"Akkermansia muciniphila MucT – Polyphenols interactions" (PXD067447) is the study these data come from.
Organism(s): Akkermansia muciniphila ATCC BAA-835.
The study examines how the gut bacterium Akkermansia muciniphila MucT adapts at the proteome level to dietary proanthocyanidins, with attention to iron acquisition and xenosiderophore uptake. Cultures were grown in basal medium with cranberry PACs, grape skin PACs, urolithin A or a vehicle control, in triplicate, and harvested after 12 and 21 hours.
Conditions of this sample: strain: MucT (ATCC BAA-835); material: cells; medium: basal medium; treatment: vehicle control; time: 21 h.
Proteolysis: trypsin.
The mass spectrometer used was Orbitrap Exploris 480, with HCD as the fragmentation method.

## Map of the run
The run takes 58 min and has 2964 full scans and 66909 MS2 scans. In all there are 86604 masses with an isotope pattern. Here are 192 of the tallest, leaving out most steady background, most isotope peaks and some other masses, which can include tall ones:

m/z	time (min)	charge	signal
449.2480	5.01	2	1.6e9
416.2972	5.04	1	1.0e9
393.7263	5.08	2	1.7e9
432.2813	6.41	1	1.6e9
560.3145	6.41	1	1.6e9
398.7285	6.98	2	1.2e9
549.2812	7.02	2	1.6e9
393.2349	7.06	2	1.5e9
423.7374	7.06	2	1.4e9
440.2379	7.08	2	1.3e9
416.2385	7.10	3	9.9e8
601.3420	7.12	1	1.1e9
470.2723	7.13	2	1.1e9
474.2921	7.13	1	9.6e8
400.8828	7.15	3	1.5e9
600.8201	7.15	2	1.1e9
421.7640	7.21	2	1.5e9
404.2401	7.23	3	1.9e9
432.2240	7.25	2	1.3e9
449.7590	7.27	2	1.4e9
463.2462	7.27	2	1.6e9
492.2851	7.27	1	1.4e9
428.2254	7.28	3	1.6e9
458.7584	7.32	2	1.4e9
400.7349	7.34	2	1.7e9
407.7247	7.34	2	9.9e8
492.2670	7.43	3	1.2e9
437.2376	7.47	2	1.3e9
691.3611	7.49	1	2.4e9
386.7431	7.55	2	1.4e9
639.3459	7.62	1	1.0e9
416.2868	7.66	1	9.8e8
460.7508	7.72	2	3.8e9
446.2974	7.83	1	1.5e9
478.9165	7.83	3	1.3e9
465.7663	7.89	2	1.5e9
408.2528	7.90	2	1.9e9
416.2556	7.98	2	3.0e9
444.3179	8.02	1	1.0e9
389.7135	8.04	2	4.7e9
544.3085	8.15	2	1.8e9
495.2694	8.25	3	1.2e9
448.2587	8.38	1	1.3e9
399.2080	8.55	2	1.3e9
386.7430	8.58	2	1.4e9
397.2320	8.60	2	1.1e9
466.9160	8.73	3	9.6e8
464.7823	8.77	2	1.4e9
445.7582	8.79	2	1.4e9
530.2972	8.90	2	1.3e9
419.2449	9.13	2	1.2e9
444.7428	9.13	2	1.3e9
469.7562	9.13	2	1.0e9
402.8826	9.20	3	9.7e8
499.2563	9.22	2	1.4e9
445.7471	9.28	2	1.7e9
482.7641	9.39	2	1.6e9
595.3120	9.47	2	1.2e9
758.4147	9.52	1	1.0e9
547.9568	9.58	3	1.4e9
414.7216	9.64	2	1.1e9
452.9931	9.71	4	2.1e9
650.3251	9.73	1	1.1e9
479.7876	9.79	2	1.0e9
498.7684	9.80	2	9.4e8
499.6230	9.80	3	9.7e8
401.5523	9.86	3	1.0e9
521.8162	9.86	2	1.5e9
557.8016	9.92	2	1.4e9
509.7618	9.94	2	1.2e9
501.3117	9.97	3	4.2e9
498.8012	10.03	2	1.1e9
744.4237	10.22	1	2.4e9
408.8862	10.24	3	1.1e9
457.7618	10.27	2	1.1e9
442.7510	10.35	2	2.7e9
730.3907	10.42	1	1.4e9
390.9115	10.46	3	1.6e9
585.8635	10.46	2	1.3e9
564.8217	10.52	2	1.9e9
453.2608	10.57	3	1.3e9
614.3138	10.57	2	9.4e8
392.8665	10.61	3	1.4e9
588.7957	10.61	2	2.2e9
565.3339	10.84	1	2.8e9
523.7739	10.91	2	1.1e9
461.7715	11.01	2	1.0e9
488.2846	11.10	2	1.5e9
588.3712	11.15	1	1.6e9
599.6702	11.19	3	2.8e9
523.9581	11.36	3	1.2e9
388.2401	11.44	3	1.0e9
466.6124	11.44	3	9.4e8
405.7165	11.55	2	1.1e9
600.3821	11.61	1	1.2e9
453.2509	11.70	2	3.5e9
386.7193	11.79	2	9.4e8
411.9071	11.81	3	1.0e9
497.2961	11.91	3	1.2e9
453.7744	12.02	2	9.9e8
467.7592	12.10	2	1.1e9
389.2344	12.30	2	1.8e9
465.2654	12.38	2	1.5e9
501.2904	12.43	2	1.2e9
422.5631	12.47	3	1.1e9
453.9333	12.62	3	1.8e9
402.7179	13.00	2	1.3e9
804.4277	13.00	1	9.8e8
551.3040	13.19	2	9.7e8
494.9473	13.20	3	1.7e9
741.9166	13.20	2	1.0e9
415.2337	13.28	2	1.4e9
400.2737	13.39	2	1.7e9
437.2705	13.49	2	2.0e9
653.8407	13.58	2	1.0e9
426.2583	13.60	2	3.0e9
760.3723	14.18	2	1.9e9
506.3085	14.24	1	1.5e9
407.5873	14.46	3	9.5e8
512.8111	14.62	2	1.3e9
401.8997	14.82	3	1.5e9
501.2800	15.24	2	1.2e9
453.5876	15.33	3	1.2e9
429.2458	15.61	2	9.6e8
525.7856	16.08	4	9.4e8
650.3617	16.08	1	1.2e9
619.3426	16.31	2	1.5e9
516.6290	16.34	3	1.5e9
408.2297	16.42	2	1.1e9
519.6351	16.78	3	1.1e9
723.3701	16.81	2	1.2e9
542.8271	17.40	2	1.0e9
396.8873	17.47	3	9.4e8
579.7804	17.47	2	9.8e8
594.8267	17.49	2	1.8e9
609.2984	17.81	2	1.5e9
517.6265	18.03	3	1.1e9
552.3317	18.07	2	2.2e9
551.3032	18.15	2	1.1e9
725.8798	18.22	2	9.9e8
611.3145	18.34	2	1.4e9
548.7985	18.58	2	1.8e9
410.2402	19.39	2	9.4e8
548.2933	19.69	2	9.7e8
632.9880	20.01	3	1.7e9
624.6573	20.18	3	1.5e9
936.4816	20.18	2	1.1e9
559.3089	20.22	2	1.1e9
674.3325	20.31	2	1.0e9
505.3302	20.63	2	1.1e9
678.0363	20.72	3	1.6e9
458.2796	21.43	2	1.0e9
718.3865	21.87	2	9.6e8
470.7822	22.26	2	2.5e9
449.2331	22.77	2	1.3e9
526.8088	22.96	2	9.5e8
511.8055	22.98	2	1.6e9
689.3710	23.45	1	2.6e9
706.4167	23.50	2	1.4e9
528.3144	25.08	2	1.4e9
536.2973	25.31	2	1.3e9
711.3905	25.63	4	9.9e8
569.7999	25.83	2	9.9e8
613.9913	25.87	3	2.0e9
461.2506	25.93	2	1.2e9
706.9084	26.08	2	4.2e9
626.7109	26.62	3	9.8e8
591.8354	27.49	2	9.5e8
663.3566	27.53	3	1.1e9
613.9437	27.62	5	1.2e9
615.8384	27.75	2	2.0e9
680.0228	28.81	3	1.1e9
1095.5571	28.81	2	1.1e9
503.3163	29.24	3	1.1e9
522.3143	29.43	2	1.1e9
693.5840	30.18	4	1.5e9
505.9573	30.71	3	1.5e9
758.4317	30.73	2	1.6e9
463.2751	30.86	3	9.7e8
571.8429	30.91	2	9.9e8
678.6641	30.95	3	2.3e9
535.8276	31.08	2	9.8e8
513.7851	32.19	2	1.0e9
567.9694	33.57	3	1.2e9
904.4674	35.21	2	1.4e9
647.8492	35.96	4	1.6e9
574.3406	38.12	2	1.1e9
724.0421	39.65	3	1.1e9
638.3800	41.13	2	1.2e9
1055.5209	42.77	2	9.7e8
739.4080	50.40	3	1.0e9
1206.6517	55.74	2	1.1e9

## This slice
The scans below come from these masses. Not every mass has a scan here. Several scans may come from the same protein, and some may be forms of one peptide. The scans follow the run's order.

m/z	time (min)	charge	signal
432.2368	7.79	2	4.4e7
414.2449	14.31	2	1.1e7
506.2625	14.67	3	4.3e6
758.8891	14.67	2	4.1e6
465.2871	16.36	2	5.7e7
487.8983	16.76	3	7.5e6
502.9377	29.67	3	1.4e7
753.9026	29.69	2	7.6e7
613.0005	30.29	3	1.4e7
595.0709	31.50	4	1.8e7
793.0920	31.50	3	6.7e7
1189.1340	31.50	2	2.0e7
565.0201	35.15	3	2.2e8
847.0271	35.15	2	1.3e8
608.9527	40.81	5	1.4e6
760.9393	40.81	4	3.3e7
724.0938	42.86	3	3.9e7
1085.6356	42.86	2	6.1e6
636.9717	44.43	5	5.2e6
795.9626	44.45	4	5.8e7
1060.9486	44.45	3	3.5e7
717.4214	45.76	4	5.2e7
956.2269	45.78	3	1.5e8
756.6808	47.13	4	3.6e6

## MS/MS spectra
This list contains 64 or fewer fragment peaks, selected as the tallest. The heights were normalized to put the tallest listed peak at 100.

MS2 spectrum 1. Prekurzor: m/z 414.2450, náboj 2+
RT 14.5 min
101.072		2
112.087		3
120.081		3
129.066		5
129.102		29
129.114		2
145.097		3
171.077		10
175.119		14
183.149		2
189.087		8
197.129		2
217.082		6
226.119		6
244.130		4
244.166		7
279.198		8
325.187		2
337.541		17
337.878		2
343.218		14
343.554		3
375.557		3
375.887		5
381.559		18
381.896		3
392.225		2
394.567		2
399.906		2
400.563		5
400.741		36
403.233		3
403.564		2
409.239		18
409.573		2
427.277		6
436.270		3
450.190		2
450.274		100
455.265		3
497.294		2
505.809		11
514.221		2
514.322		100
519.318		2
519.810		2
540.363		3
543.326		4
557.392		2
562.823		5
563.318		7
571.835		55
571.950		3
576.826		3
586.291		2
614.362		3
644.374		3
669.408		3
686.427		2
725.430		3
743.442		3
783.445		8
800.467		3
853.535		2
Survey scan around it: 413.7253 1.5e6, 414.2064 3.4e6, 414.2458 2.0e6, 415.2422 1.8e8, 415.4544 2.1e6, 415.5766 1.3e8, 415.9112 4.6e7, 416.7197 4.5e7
Peptide matches: unknown

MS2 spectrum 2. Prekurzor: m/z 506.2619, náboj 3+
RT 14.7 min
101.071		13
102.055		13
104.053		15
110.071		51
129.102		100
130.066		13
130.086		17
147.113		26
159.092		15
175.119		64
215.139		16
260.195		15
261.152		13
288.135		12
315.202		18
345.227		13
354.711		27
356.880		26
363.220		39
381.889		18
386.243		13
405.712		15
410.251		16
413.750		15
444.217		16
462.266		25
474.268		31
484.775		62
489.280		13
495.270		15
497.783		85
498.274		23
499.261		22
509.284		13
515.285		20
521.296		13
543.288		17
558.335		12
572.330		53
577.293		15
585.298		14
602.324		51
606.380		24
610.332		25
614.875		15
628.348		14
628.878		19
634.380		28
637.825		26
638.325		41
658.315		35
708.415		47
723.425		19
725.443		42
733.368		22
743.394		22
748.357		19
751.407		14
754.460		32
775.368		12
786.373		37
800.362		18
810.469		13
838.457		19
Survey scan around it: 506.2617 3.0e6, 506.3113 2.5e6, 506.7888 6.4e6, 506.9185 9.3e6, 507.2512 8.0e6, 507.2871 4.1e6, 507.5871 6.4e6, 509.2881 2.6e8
Peptide matches:
- ELQRELGNDVTSR, probability 0.90
Source protein: Histone family protein DNA-binding protein (Amuc_0854, B2UQF2)
Annotated peaks: 101.071 (immonium Q), 102.055 (a1), 175.119 (y1), 215.139 (a2), 462.266 (y4), 509.284 (b4-18), 577.293 (y5), 637.825 (y11^2), 638.325 (b5-18), 748.357 (y7), 751.407 (b6-18)

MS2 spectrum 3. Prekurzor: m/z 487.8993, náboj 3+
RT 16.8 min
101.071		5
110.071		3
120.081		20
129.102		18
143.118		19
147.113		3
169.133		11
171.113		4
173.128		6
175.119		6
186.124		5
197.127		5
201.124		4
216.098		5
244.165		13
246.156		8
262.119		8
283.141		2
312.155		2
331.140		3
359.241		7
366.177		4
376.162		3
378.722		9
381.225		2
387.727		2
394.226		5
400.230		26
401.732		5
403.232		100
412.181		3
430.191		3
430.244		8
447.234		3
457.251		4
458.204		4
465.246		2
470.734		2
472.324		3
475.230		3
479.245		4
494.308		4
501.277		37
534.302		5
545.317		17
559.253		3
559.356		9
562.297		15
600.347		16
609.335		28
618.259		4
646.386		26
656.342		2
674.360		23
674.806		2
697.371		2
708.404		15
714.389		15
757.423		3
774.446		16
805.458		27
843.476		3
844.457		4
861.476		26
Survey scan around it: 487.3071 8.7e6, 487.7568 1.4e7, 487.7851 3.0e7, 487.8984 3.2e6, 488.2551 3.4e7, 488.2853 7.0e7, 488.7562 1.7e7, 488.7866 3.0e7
Peptide matches: none found
A peptide near this m/z would explain some peaks: ISQSSLIAR, 2+, precursor 487.79. Ions: 175.119 (y1), 201.124 (b2), 246.156 (y2), 359.241 (y3), 472.324 (y4), 559.356 (y5), 646.386 (y6), 774.446 (y7), 861.476 (y8)

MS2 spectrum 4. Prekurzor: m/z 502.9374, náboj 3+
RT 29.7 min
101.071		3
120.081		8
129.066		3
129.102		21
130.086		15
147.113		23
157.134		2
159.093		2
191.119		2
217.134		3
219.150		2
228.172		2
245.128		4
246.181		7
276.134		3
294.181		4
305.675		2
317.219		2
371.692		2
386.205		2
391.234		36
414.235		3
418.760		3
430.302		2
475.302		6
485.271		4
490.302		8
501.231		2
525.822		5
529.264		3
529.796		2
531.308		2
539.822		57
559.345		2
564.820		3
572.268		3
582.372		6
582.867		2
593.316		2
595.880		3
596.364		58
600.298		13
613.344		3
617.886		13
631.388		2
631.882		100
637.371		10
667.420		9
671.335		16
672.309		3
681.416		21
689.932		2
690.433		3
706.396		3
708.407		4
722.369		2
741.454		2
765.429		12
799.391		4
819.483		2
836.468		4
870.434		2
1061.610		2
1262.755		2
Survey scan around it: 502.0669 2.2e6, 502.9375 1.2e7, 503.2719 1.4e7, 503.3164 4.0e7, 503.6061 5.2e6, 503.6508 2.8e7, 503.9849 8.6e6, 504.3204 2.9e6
Peptide matches:
- DAKVDAAAGAFVPFK, probability 0.99
Source protein: Cell division protein FtsA (Amuc_1101, B2UR42)
Annotated peaks: 120.081 (immonium F), 129.102 (y1-18), 130.086 (y1-17), 147.113 (y1), 276.134 (internal-GAF), 294.181 (y2), 371.692 (b8^2), 391.234 (y3), 414.235 (b4), 490.302 (y4), 529.264 (b5), 600.298 (b6), 637.371 (y5), 671.335 (b7), 708.407 (y6), 765.429 (y7), 799.391 (b9), 836.468 (y8), 870.434 (b10)
Probable co-eluting peptide: ARRPELLLELAVK, 3+, precursor 503.32. Ions: 246.181 (y2), 317.219 (y3), 430.302 (y4), 559.345 (y5), 1262.755 (b11)

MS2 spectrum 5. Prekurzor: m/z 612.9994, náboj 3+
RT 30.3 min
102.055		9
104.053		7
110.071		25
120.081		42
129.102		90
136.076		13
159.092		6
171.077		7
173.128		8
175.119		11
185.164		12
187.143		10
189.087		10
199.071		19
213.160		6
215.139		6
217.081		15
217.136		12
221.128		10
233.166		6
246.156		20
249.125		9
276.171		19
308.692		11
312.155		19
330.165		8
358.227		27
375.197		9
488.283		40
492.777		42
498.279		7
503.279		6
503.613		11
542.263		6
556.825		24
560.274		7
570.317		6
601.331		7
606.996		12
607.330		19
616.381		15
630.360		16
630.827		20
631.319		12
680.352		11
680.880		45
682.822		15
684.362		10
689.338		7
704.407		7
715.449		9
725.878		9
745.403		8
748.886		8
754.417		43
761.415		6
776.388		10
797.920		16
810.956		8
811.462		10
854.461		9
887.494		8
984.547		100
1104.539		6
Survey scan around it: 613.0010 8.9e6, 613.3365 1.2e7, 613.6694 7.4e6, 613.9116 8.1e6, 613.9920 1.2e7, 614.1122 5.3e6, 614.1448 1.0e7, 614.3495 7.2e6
Peptide matches:
- ESLFTFKPGDVKLEAR, probability 0.99
Source protein: Cell division protein FtsA (Amuc_1101, B2UR42)
Annotated peaks: 102.055 (a1), 120.081 (immonium F), 175.119 (y1), 189.087 (a2), 199.071 (b2-18), 217.081 (b2), 221.128 (internal-FT-28), 246.156 (y2), 249.125 (internal-FT), 276.171 (internal-FK), 308.692 (y5^2), 312.155 (b3-18), 330.165 (b3), 358.227 (y6^2), 375.197 (y3), 488.283 (y4), 492.777 (y9^2), 503.279 (y13^3), 503.613 (y13^3 M+1), 556.825 (y10^2), 560.274 (b5-18), 606.996 (parent-18^3), 607.330 (parent-17^3), 616.381 (y5), 630.360 (y11^2), 680.880 (y12^2), 715.449 (y6), 745.403 (y13-18^2), 754.417 (y13^2), 810.956 (y14^2), 811.462 (y14^2 M+1), 887.494 (y8), 984.547 (y9), 1104.539 (b10-18)

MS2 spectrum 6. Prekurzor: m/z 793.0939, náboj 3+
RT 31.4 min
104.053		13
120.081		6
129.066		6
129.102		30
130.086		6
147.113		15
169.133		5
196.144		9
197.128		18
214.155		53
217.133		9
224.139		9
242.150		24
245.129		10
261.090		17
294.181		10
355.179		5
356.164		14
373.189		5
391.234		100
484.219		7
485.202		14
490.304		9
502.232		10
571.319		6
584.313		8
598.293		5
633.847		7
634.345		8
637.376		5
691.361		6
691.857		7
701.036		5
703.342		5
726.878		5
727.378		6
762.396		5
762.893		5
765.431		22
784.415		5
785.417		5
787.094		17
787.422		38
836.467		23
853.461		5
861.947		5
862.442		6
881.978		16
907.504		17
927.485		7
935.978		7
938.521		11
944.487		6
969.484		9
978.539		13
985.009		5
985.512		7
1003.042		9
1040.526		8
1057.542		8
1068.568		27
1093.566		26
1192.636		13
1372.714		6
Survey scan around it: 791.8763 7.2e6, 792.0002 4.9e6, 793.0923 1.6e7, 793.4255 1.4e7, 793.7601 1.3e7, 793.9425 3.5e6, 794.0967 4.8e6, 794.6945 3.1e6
Against scan 4, the neutral mass is about 870.47 Da heavier. Recurring here: that scan's y1, y2, y3, y4, y5, y7 and y8.
Peptide matches:
- QIMELGAKDAKVDAAAGAFVPFK, probability 0.99
Source protein: Cell division protein FtsA (Amuc_1101, B2UR42)
Annotated peaks: 104.053 (immonium M), 120.081 (immonium F), 129.066 (internal-GA), 129.102 (y1-18), 130.086 (y1-17), 147.113 (y1), 169.133 (internal-VP-28), 197.128 (internal-VP), 214.155 (a2), 217.133 (internal-PF-28), 224.139 (b2-18), 242.150 (b2), 245.129 (internal-PF), 261.090 (internal-ME), 294.181 (y2), 355.179 (b3-18), 356.164 (b3-17), 373.189 (b3), 391.234 (y3), 484.219 (b4-18), 485.202 (b4-17), 490.304 (y4), 502.232 (b4), 584.313 (b11-18^2), 598.293 (b5-17), 633.847 (b12-18^2), 634.345 (b12-17^2), 637.376 (y5), 691.361 (b13-18^2), 691.857 (b13-17^2), 726.878 (b14-18^2), 727.378 (b14-17^2), 762.396 (b15-18^2), 762.893 (b15-17^2), 765.431 (y7), 787.094 (parent-18^3), 787.422 (parent-17^3), 836.467 (y8), 853.461 (y17^2), 861.947 (b18-18^2), 862.442 (b18-17^2), 881.978 (y18^2), 907.504 (y9), 935.978 (b19-17^2), 938.521 (y19^2), 944.487 (b19^2), 978.539 (y10), 985.009 (b20-18^2), 985.512 (b20-17^2), 1003.042 (y20^2), 1057.542 (b10), 1068.568 (y21^2), 1093.566 (y11), 1192.636 (y12)

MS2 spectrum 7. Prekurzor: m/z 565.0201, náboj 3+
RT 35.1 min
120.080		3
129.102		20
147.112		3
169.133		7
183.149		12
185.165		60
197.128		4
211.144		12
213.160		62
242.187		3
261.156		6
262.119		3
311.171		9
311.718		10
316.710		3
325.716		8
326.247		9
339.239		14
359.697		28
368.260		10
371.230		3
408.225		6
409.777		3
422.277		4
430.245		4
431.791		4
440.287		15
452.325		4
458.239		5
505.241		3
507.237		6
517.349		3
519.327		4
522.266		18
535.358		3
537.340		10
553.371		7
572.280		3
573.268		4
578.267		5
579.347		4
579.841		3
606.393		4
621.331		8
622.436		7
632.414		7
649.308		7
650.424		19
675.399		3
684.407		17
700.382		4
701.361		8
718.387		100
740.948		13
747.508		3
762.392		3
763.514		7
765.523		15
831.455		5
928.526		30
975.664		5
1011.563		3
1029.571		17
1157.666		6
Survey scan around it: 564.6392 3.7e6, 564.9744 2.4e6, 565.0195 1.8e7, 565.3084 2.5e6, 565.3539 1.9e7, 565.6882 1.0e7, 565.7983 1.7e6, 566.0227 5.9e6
Peptide matches:
- LVLPLKTPIPVNFNK, probability 0.99
Source protein: Cell division protein FtsA (Amuc_1101, B2UR42)
Annotated peaks: 120.080 (immonium F), 129.102 (y1-18), 147.112 (y1), 169.133 (internal-PV-28), 183.149 (internal-LP-28), 185.165 (a2), 197.128 (internal-PV), 211.144 (internal-LP), 213.160 (b2), 242.187 (internal-LK), 261.156 (y2), 262.119 (internal-NF), 311.171 (y5^2), 326.247 (b3), 339.239 (internal-PLK), 359.697 (y6^2), 408.225 (y3), 431.791 (b8^2), 440.287 (internal-PLKT), 452.325 (internal-LPLK), 458.239 (internal-PVNF), 505.241 (y4-17), 522.266 (y4), 537.340 (internal-PLKTP), 572.280 (internal-PVNFN), 621.331 (y5), 650.424 (internal-PLKTPI), 675.399 (y12-18^2), 684.407 (y12^2), 701.361 (y6-17), 718.387 (y6), 740.948 (y13^2), 747.508 (b7-18), 765.523 (b7), 928.526 (y8), 975.664 (b9), 1011.563 (y9-18), 1029.571 (y9), 1157.666 (y10)

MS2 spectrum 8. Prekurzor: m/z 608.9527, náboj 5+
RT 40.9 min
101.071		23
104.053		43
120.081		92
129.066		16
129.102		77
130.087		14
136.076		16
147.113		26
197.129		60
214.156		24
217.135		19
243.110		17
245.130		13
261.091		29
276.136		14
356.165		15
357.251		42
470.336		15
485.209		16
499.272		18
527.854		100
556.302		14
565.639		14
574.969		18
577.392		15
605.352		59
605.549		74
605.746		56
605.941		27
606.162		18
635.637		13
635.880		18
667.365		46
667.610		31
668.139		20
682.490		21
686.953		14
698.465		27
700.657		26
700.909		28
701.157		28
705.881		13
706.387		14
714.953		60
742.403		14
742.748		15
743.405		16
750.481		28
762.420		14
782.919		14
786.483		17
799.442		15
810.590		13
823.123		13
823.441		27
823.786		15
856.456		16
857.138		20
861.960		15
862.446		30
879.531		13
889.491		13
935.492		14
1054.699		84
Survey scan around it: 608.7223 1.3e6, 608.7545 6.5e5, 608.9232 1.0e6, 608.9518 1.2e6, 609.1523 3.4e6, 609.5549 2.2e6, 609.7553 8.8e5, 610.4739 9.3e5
Peptide matches:
- QIMELGAKDAKVDAAAGAFVPFKLVLPLK, probability 0.90
Source protein: Cell division protein FtsA (Amuc_1101, B2UR42)
Annotated peaks: 101.071 (a1), 104.053 (immonium M), 120.081 (immonium F), 129.066 (internal-GA), 129.102 (y1-18), 130.087 (y1-17), 147.113 (y1), 197.129 (internal-VP), 214.156 (a2), 217.135 (internal-PF-28), 245.130 (internal-PF), 261.091 (internal-ME), 276.136 (internal-GAF), 356.165 (b3-17), 357.251 (y3), 470.336 (y4), 485.209 (b4-17), 527.854 (y9^2), 577.392 (y10^2), 605.352 (parent-18^5), 605.549 (parent-17^5), 605.746 (parent-17^5 M+1), 682.490 (y6), 698.465 (internal-PFKLVL), 714.953 (y13^2), 750.481 (y14^2), 810.590 (y7), 861.960 (b18-18^2), 862.446 (b18-17^2), 935.492 (b19-18^2), 1054.699 (y9)

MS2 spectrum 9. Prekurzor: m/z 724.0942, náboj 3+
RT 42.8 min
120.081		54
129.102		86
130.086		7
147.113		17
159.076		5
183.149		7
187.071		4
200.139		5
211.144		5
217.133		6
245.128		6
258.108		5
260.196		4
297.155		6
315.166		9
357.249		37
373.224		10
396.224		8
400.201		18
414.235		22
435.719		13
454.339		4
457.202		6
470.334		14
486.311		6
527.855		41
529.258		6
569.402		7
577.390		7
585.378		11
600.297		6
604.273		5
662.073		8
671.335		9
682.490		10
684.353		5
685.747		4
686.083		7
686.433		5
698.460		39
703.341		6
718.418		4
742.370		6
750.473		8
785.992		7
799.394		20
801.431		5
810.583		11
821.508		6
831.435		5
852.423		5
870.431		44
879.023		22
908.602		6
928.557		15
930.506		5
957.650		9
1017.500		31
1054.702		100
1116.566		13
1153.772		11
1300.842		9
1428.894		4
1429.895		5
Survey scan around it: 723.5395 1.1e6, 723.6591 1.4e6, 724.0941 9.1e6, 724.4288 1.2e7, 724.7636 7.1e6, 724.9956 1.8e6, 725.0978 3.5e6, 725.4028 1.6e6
Relative to scan 4, this peptide measures about 663.47 Da heavier. Shared peaks include scan 4's b4, b5, b6, b7, b9, b10 and y1. Moved by the same mass: scan 4's y2 to 957.650 (y8 here), y3 to 1054.702 (y9 here), y4 to 1153.772 (y10 here), y5 to 1300.842 (y11 here), y7 to 1428.894 (y13 here).
Peptide matches:
- DAKVDAAAGAFVPFKLVLPLK, probability 0.99
Source protein: Cell division protein FtsA (Amuc_1101, B2UR42)
Annotated peaks: 120.081 (immonium F), 129.102 (y1-18), 130.086 (y1-17), 147.113 (y1), 159.076 (a2), 183.149 (internal-LP-28), 187.071 (b2), 200.139 (internal-AK), 211.144 (internal-LP), 217.133 (internal-PF-28), 245.128 (internal-PF), 258.108 (internal-DAA), 260.196 (y2), 297.155 (b3-18), 315.166 (b3), 357.249 (y3), 373.224 (internal-PFK), 396.224 (b4-18), 400.201 (b9^2), 414.235 (b4), 435.719 (b10^2), 454.339 (internal-KLVL), 470.334 (y4), 486.311 (internal-PFKL), 527.855 (y9^2), 529.258 (b5), 569.402 (y5), 577.390 (y10^2), 585.378 (internal-PFKLV), 600.297 (b6), 662.073 (y19^3), 671.335 (b7), 682.490 (y6), 685.747 (y20^3), 686.083 (y20^3 M+1), 698.460 (internal-PFKLVL), 718.418 (parent-17^3), 742.370 (b8), 750.473 (y14^2), 785.992 (y15^2), 799.394 (b9), 801.431 (b16^2), 810.583 (y7), 821.508 (y16^2), 852.423 (b10-18), 870.431 (b10), 879.023 (y17^2), 928.557 (y18^2), 957.650 (y8), 1017.500 (b11), 1054.702 (y9), 1116.566 (b12), 1153.772 (y10), 1300.842 (y11), 1428.894 (y13), 1429.895 (y13 M+1)

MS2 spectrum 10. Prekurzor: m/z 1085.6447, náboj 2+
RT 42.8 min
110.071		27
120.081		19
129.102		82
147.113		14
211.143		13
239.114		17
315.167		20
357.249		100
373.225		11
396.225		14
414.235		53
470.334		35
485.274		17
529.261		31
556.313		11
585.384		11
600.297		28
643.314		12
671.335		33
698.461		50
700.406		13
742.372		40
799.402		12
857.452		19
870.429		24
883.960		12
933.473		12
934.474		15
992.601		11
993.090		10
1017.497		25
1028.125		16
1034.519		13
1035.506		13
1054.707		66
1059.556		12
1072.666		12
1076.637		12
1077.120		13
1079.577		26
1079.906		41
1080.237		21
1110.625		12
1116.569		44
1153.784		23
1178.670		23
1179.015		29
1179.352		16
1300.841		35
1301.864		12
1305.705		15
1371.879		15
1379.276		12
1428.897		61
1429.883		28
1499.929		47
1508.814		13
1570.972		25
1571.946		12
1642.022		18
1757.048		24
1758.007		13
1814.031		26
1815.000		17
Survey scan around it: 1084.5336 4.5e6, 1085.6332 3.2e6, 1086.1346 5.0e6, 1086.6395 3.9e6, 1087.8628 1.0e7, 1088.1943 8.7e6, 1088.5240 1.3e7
The same neutral mass as scan 9, in a different charge state and at about the same time. Shared peaks include that scan's b12, y1, y3, y4, y9, y10, y11 and y13.
Peptide matches:
- DAKVDAAAGAFVPFKLVLPLK, probability 0.90
Source protein: Cell division protein FtsA (Amuc_1101, B2UR42)
Annotated peaks: 120.081 (immonium F), 129.102 (y1-18), 147.113 (y1), 211.143 (internal-LP), 315.167 (b3), 357.249 (y3), 373.225 (internal-PFK), 396.225 (b4-18), 414.235 (b4), 470.334 (y4), 529.261 (b5), 600.297 (b6), 671.335 (b7), 698.461 (internal-PFKLVL), 742.372 (b8), 799.402 (b9), 870.429 (b10), 992.601 (y19^2), 1017.497 (b11), 1028.125 (y20^2), 1054.707 (y9), 1076.637 (parent-18^2), 1077.120 (parent-17^2), 1116.569 (b12), 1153.784 (y10), 1300.841 (y11), 1371.879 (y12), 1428.897 (y13), 1499.929 (y14), 1570.972 (y15), 1642.022 (y16), 1757.048 (y17), 1814.031 (b18)

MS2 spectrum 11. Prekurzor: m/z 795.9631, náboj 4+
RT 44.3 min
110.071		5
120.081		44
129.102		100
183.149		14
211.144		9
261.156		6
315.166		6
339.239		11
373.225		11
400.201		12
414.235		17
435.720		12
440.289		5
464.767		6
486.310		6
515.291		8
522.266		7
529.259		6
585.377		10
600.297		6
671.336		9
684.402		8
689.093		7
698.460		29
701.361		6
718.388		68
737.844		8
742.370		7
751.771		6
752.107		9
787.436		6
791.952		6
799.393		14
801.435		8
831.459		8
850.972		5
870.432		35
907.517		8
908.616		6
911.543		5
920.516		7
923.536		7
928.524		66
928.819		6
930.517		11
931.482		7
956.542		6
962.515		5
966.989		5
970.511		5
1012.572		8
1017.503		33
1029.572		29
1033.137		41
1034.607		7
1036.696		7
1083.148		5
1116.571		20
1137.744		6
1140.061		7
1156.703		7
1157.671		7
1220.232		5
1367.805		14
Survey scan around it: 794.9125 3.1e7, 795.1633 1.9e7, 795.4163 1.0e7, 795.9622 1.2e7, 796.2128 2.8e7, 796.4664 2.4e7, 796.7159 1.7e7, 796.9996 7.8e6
Against scan 10, the neutral mass is about 1010.55 Da heavier. Shared peaks include scan 10's b5, b6, b7, b8, b9, b10, b11 and b12. Shifted by that mass: scan 10's y1 to 1157.671 (y10 here), y3 to 1367.805 (y12 here).
Peptide matches:
- DAKVDAAAGAFVPFKLVLPLKTPIPVNFNK, probability 0.99
Source protein: Cell division protein FtsA (Amuc_1101, B2UR42)
Annotated peaks: 120.081 (immonium F), 129.102 (y1-18), 183.149 (internal-LP-28), 211.144 (internal-LP), 261.156 (y2), 315.166 (b3), 339.239 (internal-PLK), 373.225 (internal-PFK), 400.201 (b9^2), 414.235 (b4), 435.720 (b10^2), 440.289 (internal-PLKT), 464.767 (y8^2), 486.310 (internal-PFKL), 515.291 (y9^2), 522.266 (y4), 529.259 (b5), 585.377 (internal-PFKLV), 600.297 (b6), 671.336 (b7), 684.402 (y12^2), 689.093 (y18^3), 698.460 (internal-PFKLVL), 701.361 (y6-17), 718.388 (y6), 742.370 (b8), 751.771 (b22^3), 752.107 (b22^3 M+1), 799.393 (b9), 801.435 (b16^2), 850.972 (b17^2), 870.432 (b10), 907.517 (b18^2), 928.524 (y8), 1012.572 (b20^2), 1017.503 (b11), 1029.572 (y9), 1033.137 (y18^2), 1116.571 (b12), 1157.671 (y10), 1220.232 (y22^2), 1367.805 (y12)

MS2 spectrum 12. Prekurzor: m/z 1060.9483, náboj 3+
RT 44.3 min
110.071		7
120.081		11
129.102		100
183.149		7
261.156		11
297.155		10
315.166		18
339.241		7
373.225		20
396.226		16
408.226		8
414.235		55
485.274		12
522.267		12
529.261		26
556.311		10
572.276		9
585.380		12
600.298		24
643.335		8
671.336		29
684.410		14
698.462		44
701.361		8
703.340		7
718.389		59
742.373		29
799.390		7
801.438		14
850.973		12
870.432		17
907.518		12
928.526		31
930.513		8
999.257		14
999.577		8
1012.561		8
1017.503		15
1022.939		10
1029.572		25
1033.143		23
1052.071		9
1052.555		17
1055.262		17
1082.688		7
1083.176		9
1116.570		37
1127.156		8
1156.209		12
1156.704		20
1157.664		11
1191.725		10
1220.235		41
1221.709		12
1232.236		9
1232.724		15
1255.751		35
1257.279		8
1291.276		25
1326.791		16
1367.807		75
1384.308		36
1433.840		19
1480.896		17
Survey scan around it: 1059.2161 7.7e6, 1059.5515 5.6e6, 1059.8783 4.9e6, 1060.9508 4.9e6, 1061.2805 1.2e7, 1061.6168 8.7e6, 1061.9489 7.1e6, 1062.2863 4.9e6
Same neutral mass as scan 11, at another charge and at about the same time. Shared peaks include scan 11's y6, y8, y9, y10, y12, y12^2, y18^2 and y22^2.
Peptide matches:
- DAKVDAAAGAFVPFKLVLPLKTPIPVNFNK, probability 0.99
Source protein: Cell division protein FtsA (Amuc_1101, B2UR42)
Annotated peaks: 120.081 (immonium F), 129.102 (y1-18), 261.156 (y2), 297.155 (b3-18), 315.166 (b3), 339.241 (internal-PLK), 373.225 (internal-PFK), 396.226 (b4-18), 408.226 (y3), 414.235 (b4), 522.267 (y4), 529.261 (b5), 585.380 (internal-PFKLV), 600.298 (b6), 671.336 (b7), 684.410 (y12^2), 698.462 (internal-PFKLVL), 701.361 (y6-17), 718.389 (y6), 742.373 (b8), 799.390 (b9), 801.438 (b16^2), 850.973 (b17^2), 870.432 (b10), 907.518 (b18^2), 928.526 (y8), 1012.561 (y9-17), 1017.503 (b11), 1029.572 (y9), 1033.143 (y18^2), 1055.262 (parent-17^3), 1116.570 (b12), 1127.156 (b22^2), 1156.209 (y20^2), 1156.704 (y20^2 M+1), 1157.664 (y10), 1191.725 (y21^2), 1220.235 (y22^2), 1232.236 (b24^2), 1255.751 (y23^2), 1291.276 (y24^2), 1326.791 (y25^2), 1367.807 (y12), 1384.308 (y26^2), 1433.840 (y27^2), 1480.896 (y13)

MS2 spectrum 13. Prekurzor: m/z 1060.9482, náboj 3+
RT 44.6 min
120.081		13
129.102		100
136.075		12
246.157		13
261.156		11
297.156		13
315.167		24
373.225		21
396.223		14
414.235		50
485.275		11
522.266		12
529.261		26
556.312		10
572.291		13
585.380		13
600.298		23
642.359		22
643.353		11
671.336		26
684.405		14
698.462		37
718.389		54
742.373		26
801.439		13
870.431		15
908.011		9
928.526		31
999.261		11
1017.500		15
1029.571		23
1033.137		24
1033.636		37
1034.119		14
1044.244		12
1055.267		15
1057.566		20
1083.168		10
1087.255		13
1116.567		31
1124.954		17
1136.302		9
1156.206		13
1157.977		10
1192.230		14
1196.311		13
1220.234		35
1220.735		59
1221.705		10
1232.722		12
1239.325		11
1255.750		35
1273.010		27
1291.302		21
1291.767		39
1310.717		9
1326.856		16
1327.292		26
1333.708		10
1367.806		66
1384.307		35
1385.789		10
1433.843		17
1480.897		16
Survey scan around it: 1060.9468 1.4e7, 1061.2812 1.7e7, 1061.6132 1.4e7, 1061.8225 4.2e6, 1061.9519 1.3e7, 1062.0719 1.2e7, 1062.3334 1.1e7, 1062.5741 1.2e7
The same precursor as scan 12 and at about the same time. Shared peaks include that scan's y12^2, y13, y18^2, y20^2, y22^2, y23^2, y26^2 and y27^2.
Peptide matches:
- DAKVDAAAGAFVPFKLVLPLKTPIPVNFNK, probability 0.99
Source protein: Cell division protein FtsA (Amuc_1101, B2UR42)
Annotated peaks: 120.081 (immonium F), 129.102 (y1-18), 261.156 (y2), 297.156 (b3-18), 315.167 (b3), 373.225 (internal-PFK), 396.223 (b4-18), 414.235 (b4), 522.266 (y4), 529.261 (b5), 585.380 (internal-PFKLV), 600.298 (b6), 671.336 (b7), 684.405 (y12^2), 698.462 (internal-PFKLVL), 718.389 (y6), 742.373 (b8), 801.439 (b16^2), 870.431 (b10), 928.526 (y8), 1017.500 (b11), 1029.571 (y9), 1033.137 (y18^2), 1033.636 (y18^2 M+1), 1055.267 (parent-17^3), 1116.567 (b12), 1156.206 (y20^2), 1220.234 (y22^2), 1220.735 (y22^2 M+1), 1255.750 (y23^2), 1367.806 (y12), 1384.307 (y26^2), 1433.843 (y27^2), 1480.897 (y13)

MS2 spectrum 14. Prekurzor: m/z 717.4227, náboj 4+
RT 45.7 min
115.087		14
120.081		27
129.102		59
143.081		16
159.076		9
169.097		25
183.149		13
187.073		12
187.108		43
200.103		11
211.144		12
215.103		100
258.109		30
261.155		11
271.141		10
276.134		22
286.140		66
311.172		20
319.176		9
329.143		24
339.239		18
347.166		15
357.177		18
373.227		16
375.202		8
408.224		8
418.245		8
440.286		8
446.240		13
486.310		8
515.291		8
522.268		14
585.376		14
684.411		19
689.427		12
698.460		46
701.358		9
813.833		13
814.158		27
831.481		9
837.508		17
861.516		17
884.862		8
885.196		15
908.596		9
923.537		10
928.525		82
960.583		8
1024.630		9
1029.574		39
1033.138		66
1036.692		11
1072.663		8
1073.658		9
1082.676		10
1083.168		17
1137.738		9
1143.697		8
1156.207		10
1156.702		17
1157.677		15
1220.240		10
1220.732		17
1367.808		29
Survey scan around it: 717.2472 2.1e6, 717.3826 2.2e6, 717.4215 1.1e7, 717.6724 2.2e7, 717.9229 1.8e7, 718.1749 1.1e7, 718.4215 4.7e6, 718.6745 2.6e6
Against scan 13, this peptide measures about 314.16 Da lighter. The peaks in common include that scan's y4, y8, y9, y12, y12^2, y18^2, y20^2 and y22^2. Moved by the same mass: scan 13's b5 to 215.103 (b2 here), b6 to 286.140 (b3 here), b7 to 357.177 (b4 here).
Peptide matches:
- VDAAAGAFVPFKLVLPLKTPIPVNFNK, probability 0.99
Source protein: Cell division protein FtsA (Amuc_1101, B2UR42)
Annotated peaks: 115.087 (internal-AA-28), 120.081 (immonium F), 129.102 (y1-18), 143.081 (internal-AA), 159.076 (internal-DA-28), 183.149 (internal-LP-28), 187.073 (internal-DA), 187.108 (a2), 200.103 (internal-AAG), 211.144 (internal-LP), 215.103 (b2), 258.109 (internal-DAA), 261.155 (y2), 271.141 (internal-AAAG), 276.134 (internal-GAF), 286.140 (b3), 311.172 (y5^2), 339.239 (internal-PLK), 357.177 (b4), 373.227 (internal-PFK), 375.202 (internal-GAFV), 408.224 (y3), 440.286 (internal-PLKT), 486.310 (internal-PFKL), 515.291 (y9^2), 522.268 (y4), 585.376 (internal-PFKLV), 684.411 (y12^2), 698.460 (internal-PFKLVL), 701.358 (y6-17), 813.833 (y22^3), 831.481 (y7), 837.508 (y23^3), 884.862 (y25^3), 885.196 (y25^3 M+1), 928.525 (y8), 1024.630 (y18-17^2), 1029.574 (y9), 1033.138 (y18^2), 1073.658 (y19-18^2), 1082.676 (y19^2), 1083.168 (y19^2 M+1), 1156.207 (y20^2), 1156.702 (y20^2 M+1), 1157.677 (y10), 1220.240 (y22^2), 1220.732 (y22^2 M+1), 1367.808 (y12)

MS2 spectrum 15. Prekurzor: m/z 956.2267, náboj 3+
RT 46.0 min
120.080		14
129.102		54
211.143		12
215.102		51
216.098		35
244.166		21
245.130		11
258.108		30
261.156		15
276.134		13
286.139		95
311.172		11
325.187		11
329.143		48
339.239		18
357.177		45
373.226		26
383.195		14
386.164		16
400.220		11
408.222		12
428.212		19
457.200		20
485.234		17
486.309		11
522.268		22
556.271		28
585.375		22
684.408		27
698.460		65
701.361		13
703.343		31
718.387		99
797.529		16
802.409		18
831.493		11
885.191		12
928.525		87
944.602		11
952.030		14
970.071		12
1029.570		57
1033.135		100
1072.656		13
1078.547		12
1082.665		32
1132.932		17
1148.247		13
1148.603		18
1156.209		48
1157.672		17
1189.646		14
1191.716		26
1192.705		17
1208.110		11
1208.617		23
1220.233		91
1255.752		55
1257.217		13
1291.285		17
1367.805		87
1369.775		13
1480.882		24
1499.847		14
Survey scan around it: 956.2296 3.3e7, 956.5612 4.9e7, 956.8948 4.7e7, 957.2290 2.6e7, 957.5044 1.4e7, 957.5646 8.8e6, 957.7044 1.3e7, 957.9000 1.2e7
The same neutral mass as scan 14, at another charge and at about the same time. The peaks in common include scan 14's y9, y10, y12, y12^2, y18^2, y19^2, y20^2 and y22^2.
Peptide matches:
- VDAAAGAFVPFKLVLPLKTPIPVNFNK, probability 0.99
Source protein: Cell division protein FtsA (Amuc_1101, B2UR42)
Annotated peaks: 120.080 (immonium F), 129.102 (y1-18), 211.143 (internal-LP), 215.102 (b2), 245.130 (internal-PF), 258.108 (internal-DAA), 261.156 (y2), 276.134 (internal-GAF), 286.139 (b3), 311.172 (y5^2), 329.143 (internal-DAAA), 339.239 (internal-PLK), 357.177 (b4), 373.226 (internal-PFK), 400.220 (a5), 408.222 (y3), 428.212 (b5), 485.234 (b6), 486.309 (internal-PFKL), 522.268 (y4), 556.271 (b7), 585.375 (internal-PFKLV), 684.408 (y12^2), 698.460 (internal-PFKLVL), 701.361 (y6-17), 703.343 (b8), 718.387 (y6), 802.409 (b9), 928.525 (y8), 970.071 (b19^2), 1029.570 (y9), 1033.135 (y18^2), 1082.665 (y19^2), 1156.209 (y20^2), 1157.672 (y10), 1191.716 (y21^2), 1220.233 (y22^2), 1255.752 (y23^2), 1291.285 (y24^2), 1367.805 (y12), 1369.775 (b14-17), 1480.882 (y13), 1499.847 (b15)

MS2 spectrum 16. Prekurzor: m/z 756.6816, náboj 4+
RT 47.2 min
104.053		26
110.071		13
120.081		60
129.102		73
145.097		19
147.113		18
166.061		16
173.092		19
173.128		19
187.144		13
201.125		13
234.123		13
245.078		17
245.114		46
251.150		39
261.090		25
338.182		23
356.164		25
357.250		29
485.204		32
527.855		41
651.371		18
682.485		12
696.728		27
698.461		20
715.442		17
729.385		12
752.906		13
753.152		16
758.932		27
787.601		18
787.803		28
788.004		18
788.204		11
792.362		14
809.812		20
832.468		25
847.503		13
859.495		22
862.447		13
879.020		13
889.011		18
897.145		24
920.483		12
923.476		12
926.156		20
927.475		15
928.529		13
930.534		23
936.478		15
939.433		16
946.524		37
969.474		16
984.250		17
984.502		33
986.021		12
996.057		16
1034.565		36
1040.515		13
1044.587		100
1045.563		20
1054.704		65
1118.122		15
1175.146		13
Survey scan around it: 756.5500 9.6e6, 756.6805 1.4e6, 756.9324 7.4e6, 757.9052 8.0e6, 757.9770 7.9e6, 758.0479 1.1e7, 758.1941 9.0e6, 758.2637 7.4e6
Compared with scan 8, the neutral mass is about 17.03 Da lighter. Recurring here: that scan's y1, y3, y6, y9 and y9^2.
Peptide matches:
- [Gln->pyro-Glu]-QIMELGAKDAKVDAAAGAFVPFKLVLPLK, probability 0.90
Source protein: Cell division protein FtsA (Amuc_1101, B2UR42)
Annotated peaks: 104.053 (immonium M), 120.081 (immonium F), 129.102 (y1-18), 147.113 (y1), 356.164 (b3), 357.250 (y3), 485.204 (b4), 527.855 (y9^2), 682.485 (y6), 698.461 (internal-PFKLVL), 862.447 (b18^2), 879.020 (y17^2), 969.474 (b9), 1040.515 (b10), 1054.704 (y9)

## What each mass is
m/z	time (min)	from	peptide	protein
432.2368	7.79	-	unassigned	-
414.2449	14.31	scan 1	unassigned	-
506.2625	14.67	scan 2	ELQRELGNDVTSR	Histone family protein DNA-binding protein (B2UQF2)
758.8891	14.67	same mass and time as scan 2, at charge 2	ELQRELGNDVTSR	Histone family protein DNA-binding protein (B2UQF2)
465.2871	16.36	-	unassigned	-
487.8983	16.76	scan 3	unassigned	-
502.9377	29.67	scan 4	DAKVDAAAGAFVPFK	Cell division protein FtsA (B2UR42)
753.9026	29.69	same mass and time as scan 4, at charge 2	DAKVDAAAGAFVPFK	Cell division protein FtsA (B2UR42)
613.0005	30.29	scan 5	ESLFTFKPGDVKLEAR	Cell division protein FtsA (B2UR42)
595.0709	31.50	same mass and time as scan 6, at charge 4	QIMELGAKDAKVDAAAGAFVPFK	Cell division protein FtsA (B2UR42)
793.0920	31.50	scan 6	QIMELGAKDAKVDAAAGAFVPFK	Cell division protein FtsA (B2UR42)
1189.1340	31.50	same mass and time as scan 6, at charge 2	QIMELGAKDAKVDAAAGAFVPFK	Cell division protein FtsA (B2UR42)
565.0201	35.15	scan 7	LVLPLKTPIPVNFNK	Cell division protein FtsA (B2UR42)
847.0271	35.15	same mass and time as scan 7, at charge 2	LVLPLKTPIPVNFNK	Cell division protein FtsA (B2UR42)
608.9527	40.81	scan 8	QIMELGAKDAKVDAAAGAFVPFKLVLPLK	Cell division protein FtsA (B2UR42)
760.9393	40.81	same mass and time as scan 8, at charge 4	QIMELGAKDAKVDAAAGAFVPFKLVLPLK	Cell division protein FtsA (B2UR42)
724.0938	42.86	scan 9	DAKVDAAAGAFVPFKLVLPLK	Cell division protein FtsA (B2UR42)
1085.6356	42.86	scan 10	DAKVDAAAGAFVPFKLVLPLK	Cell division protein FtsA (B2UR42)
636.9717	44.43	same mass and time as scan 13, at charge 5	DAKVDAAAGAFVPFKLVLPLKTPIPVNFNK	Cell division protein FtsA (B2UR42)
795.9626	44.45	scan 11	DAKVDAAAGAFVPFKLVLPLKTPIPVNFNK	Cell division protein FtsA (B2UR42)
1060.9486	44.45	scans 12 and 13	DAKVDAAAGAFVPFKLVLPLKTPIPVNFNK	Cell division protein FtsA (B2UR42)
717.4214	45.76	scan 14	VDAAAGAFVPFKLVLPLKTPIPVNFNK	Cell division protein FtsA (B2UR42)
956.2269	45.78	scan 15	VDAAAGAFVPFKLVLPLKTPIPVNFNK	Cell division protein FtsA (B2UR42)
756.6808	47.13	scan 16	[Gln->pyro-Glu]-QIMELGAKDAKVDAAAGAFVPFKLVLPLK	Cell division protein FtsA (B2UR42)

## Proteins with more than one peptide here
- Scans 4, 5, 6, 7, 8, 9, 10, 11, 12, 13, 14, 15 and 16: 8 peptides of Cell division protein FtsA (Amuc_1101, B2UR42). These scans cover residues 541-594 of its 594 residues.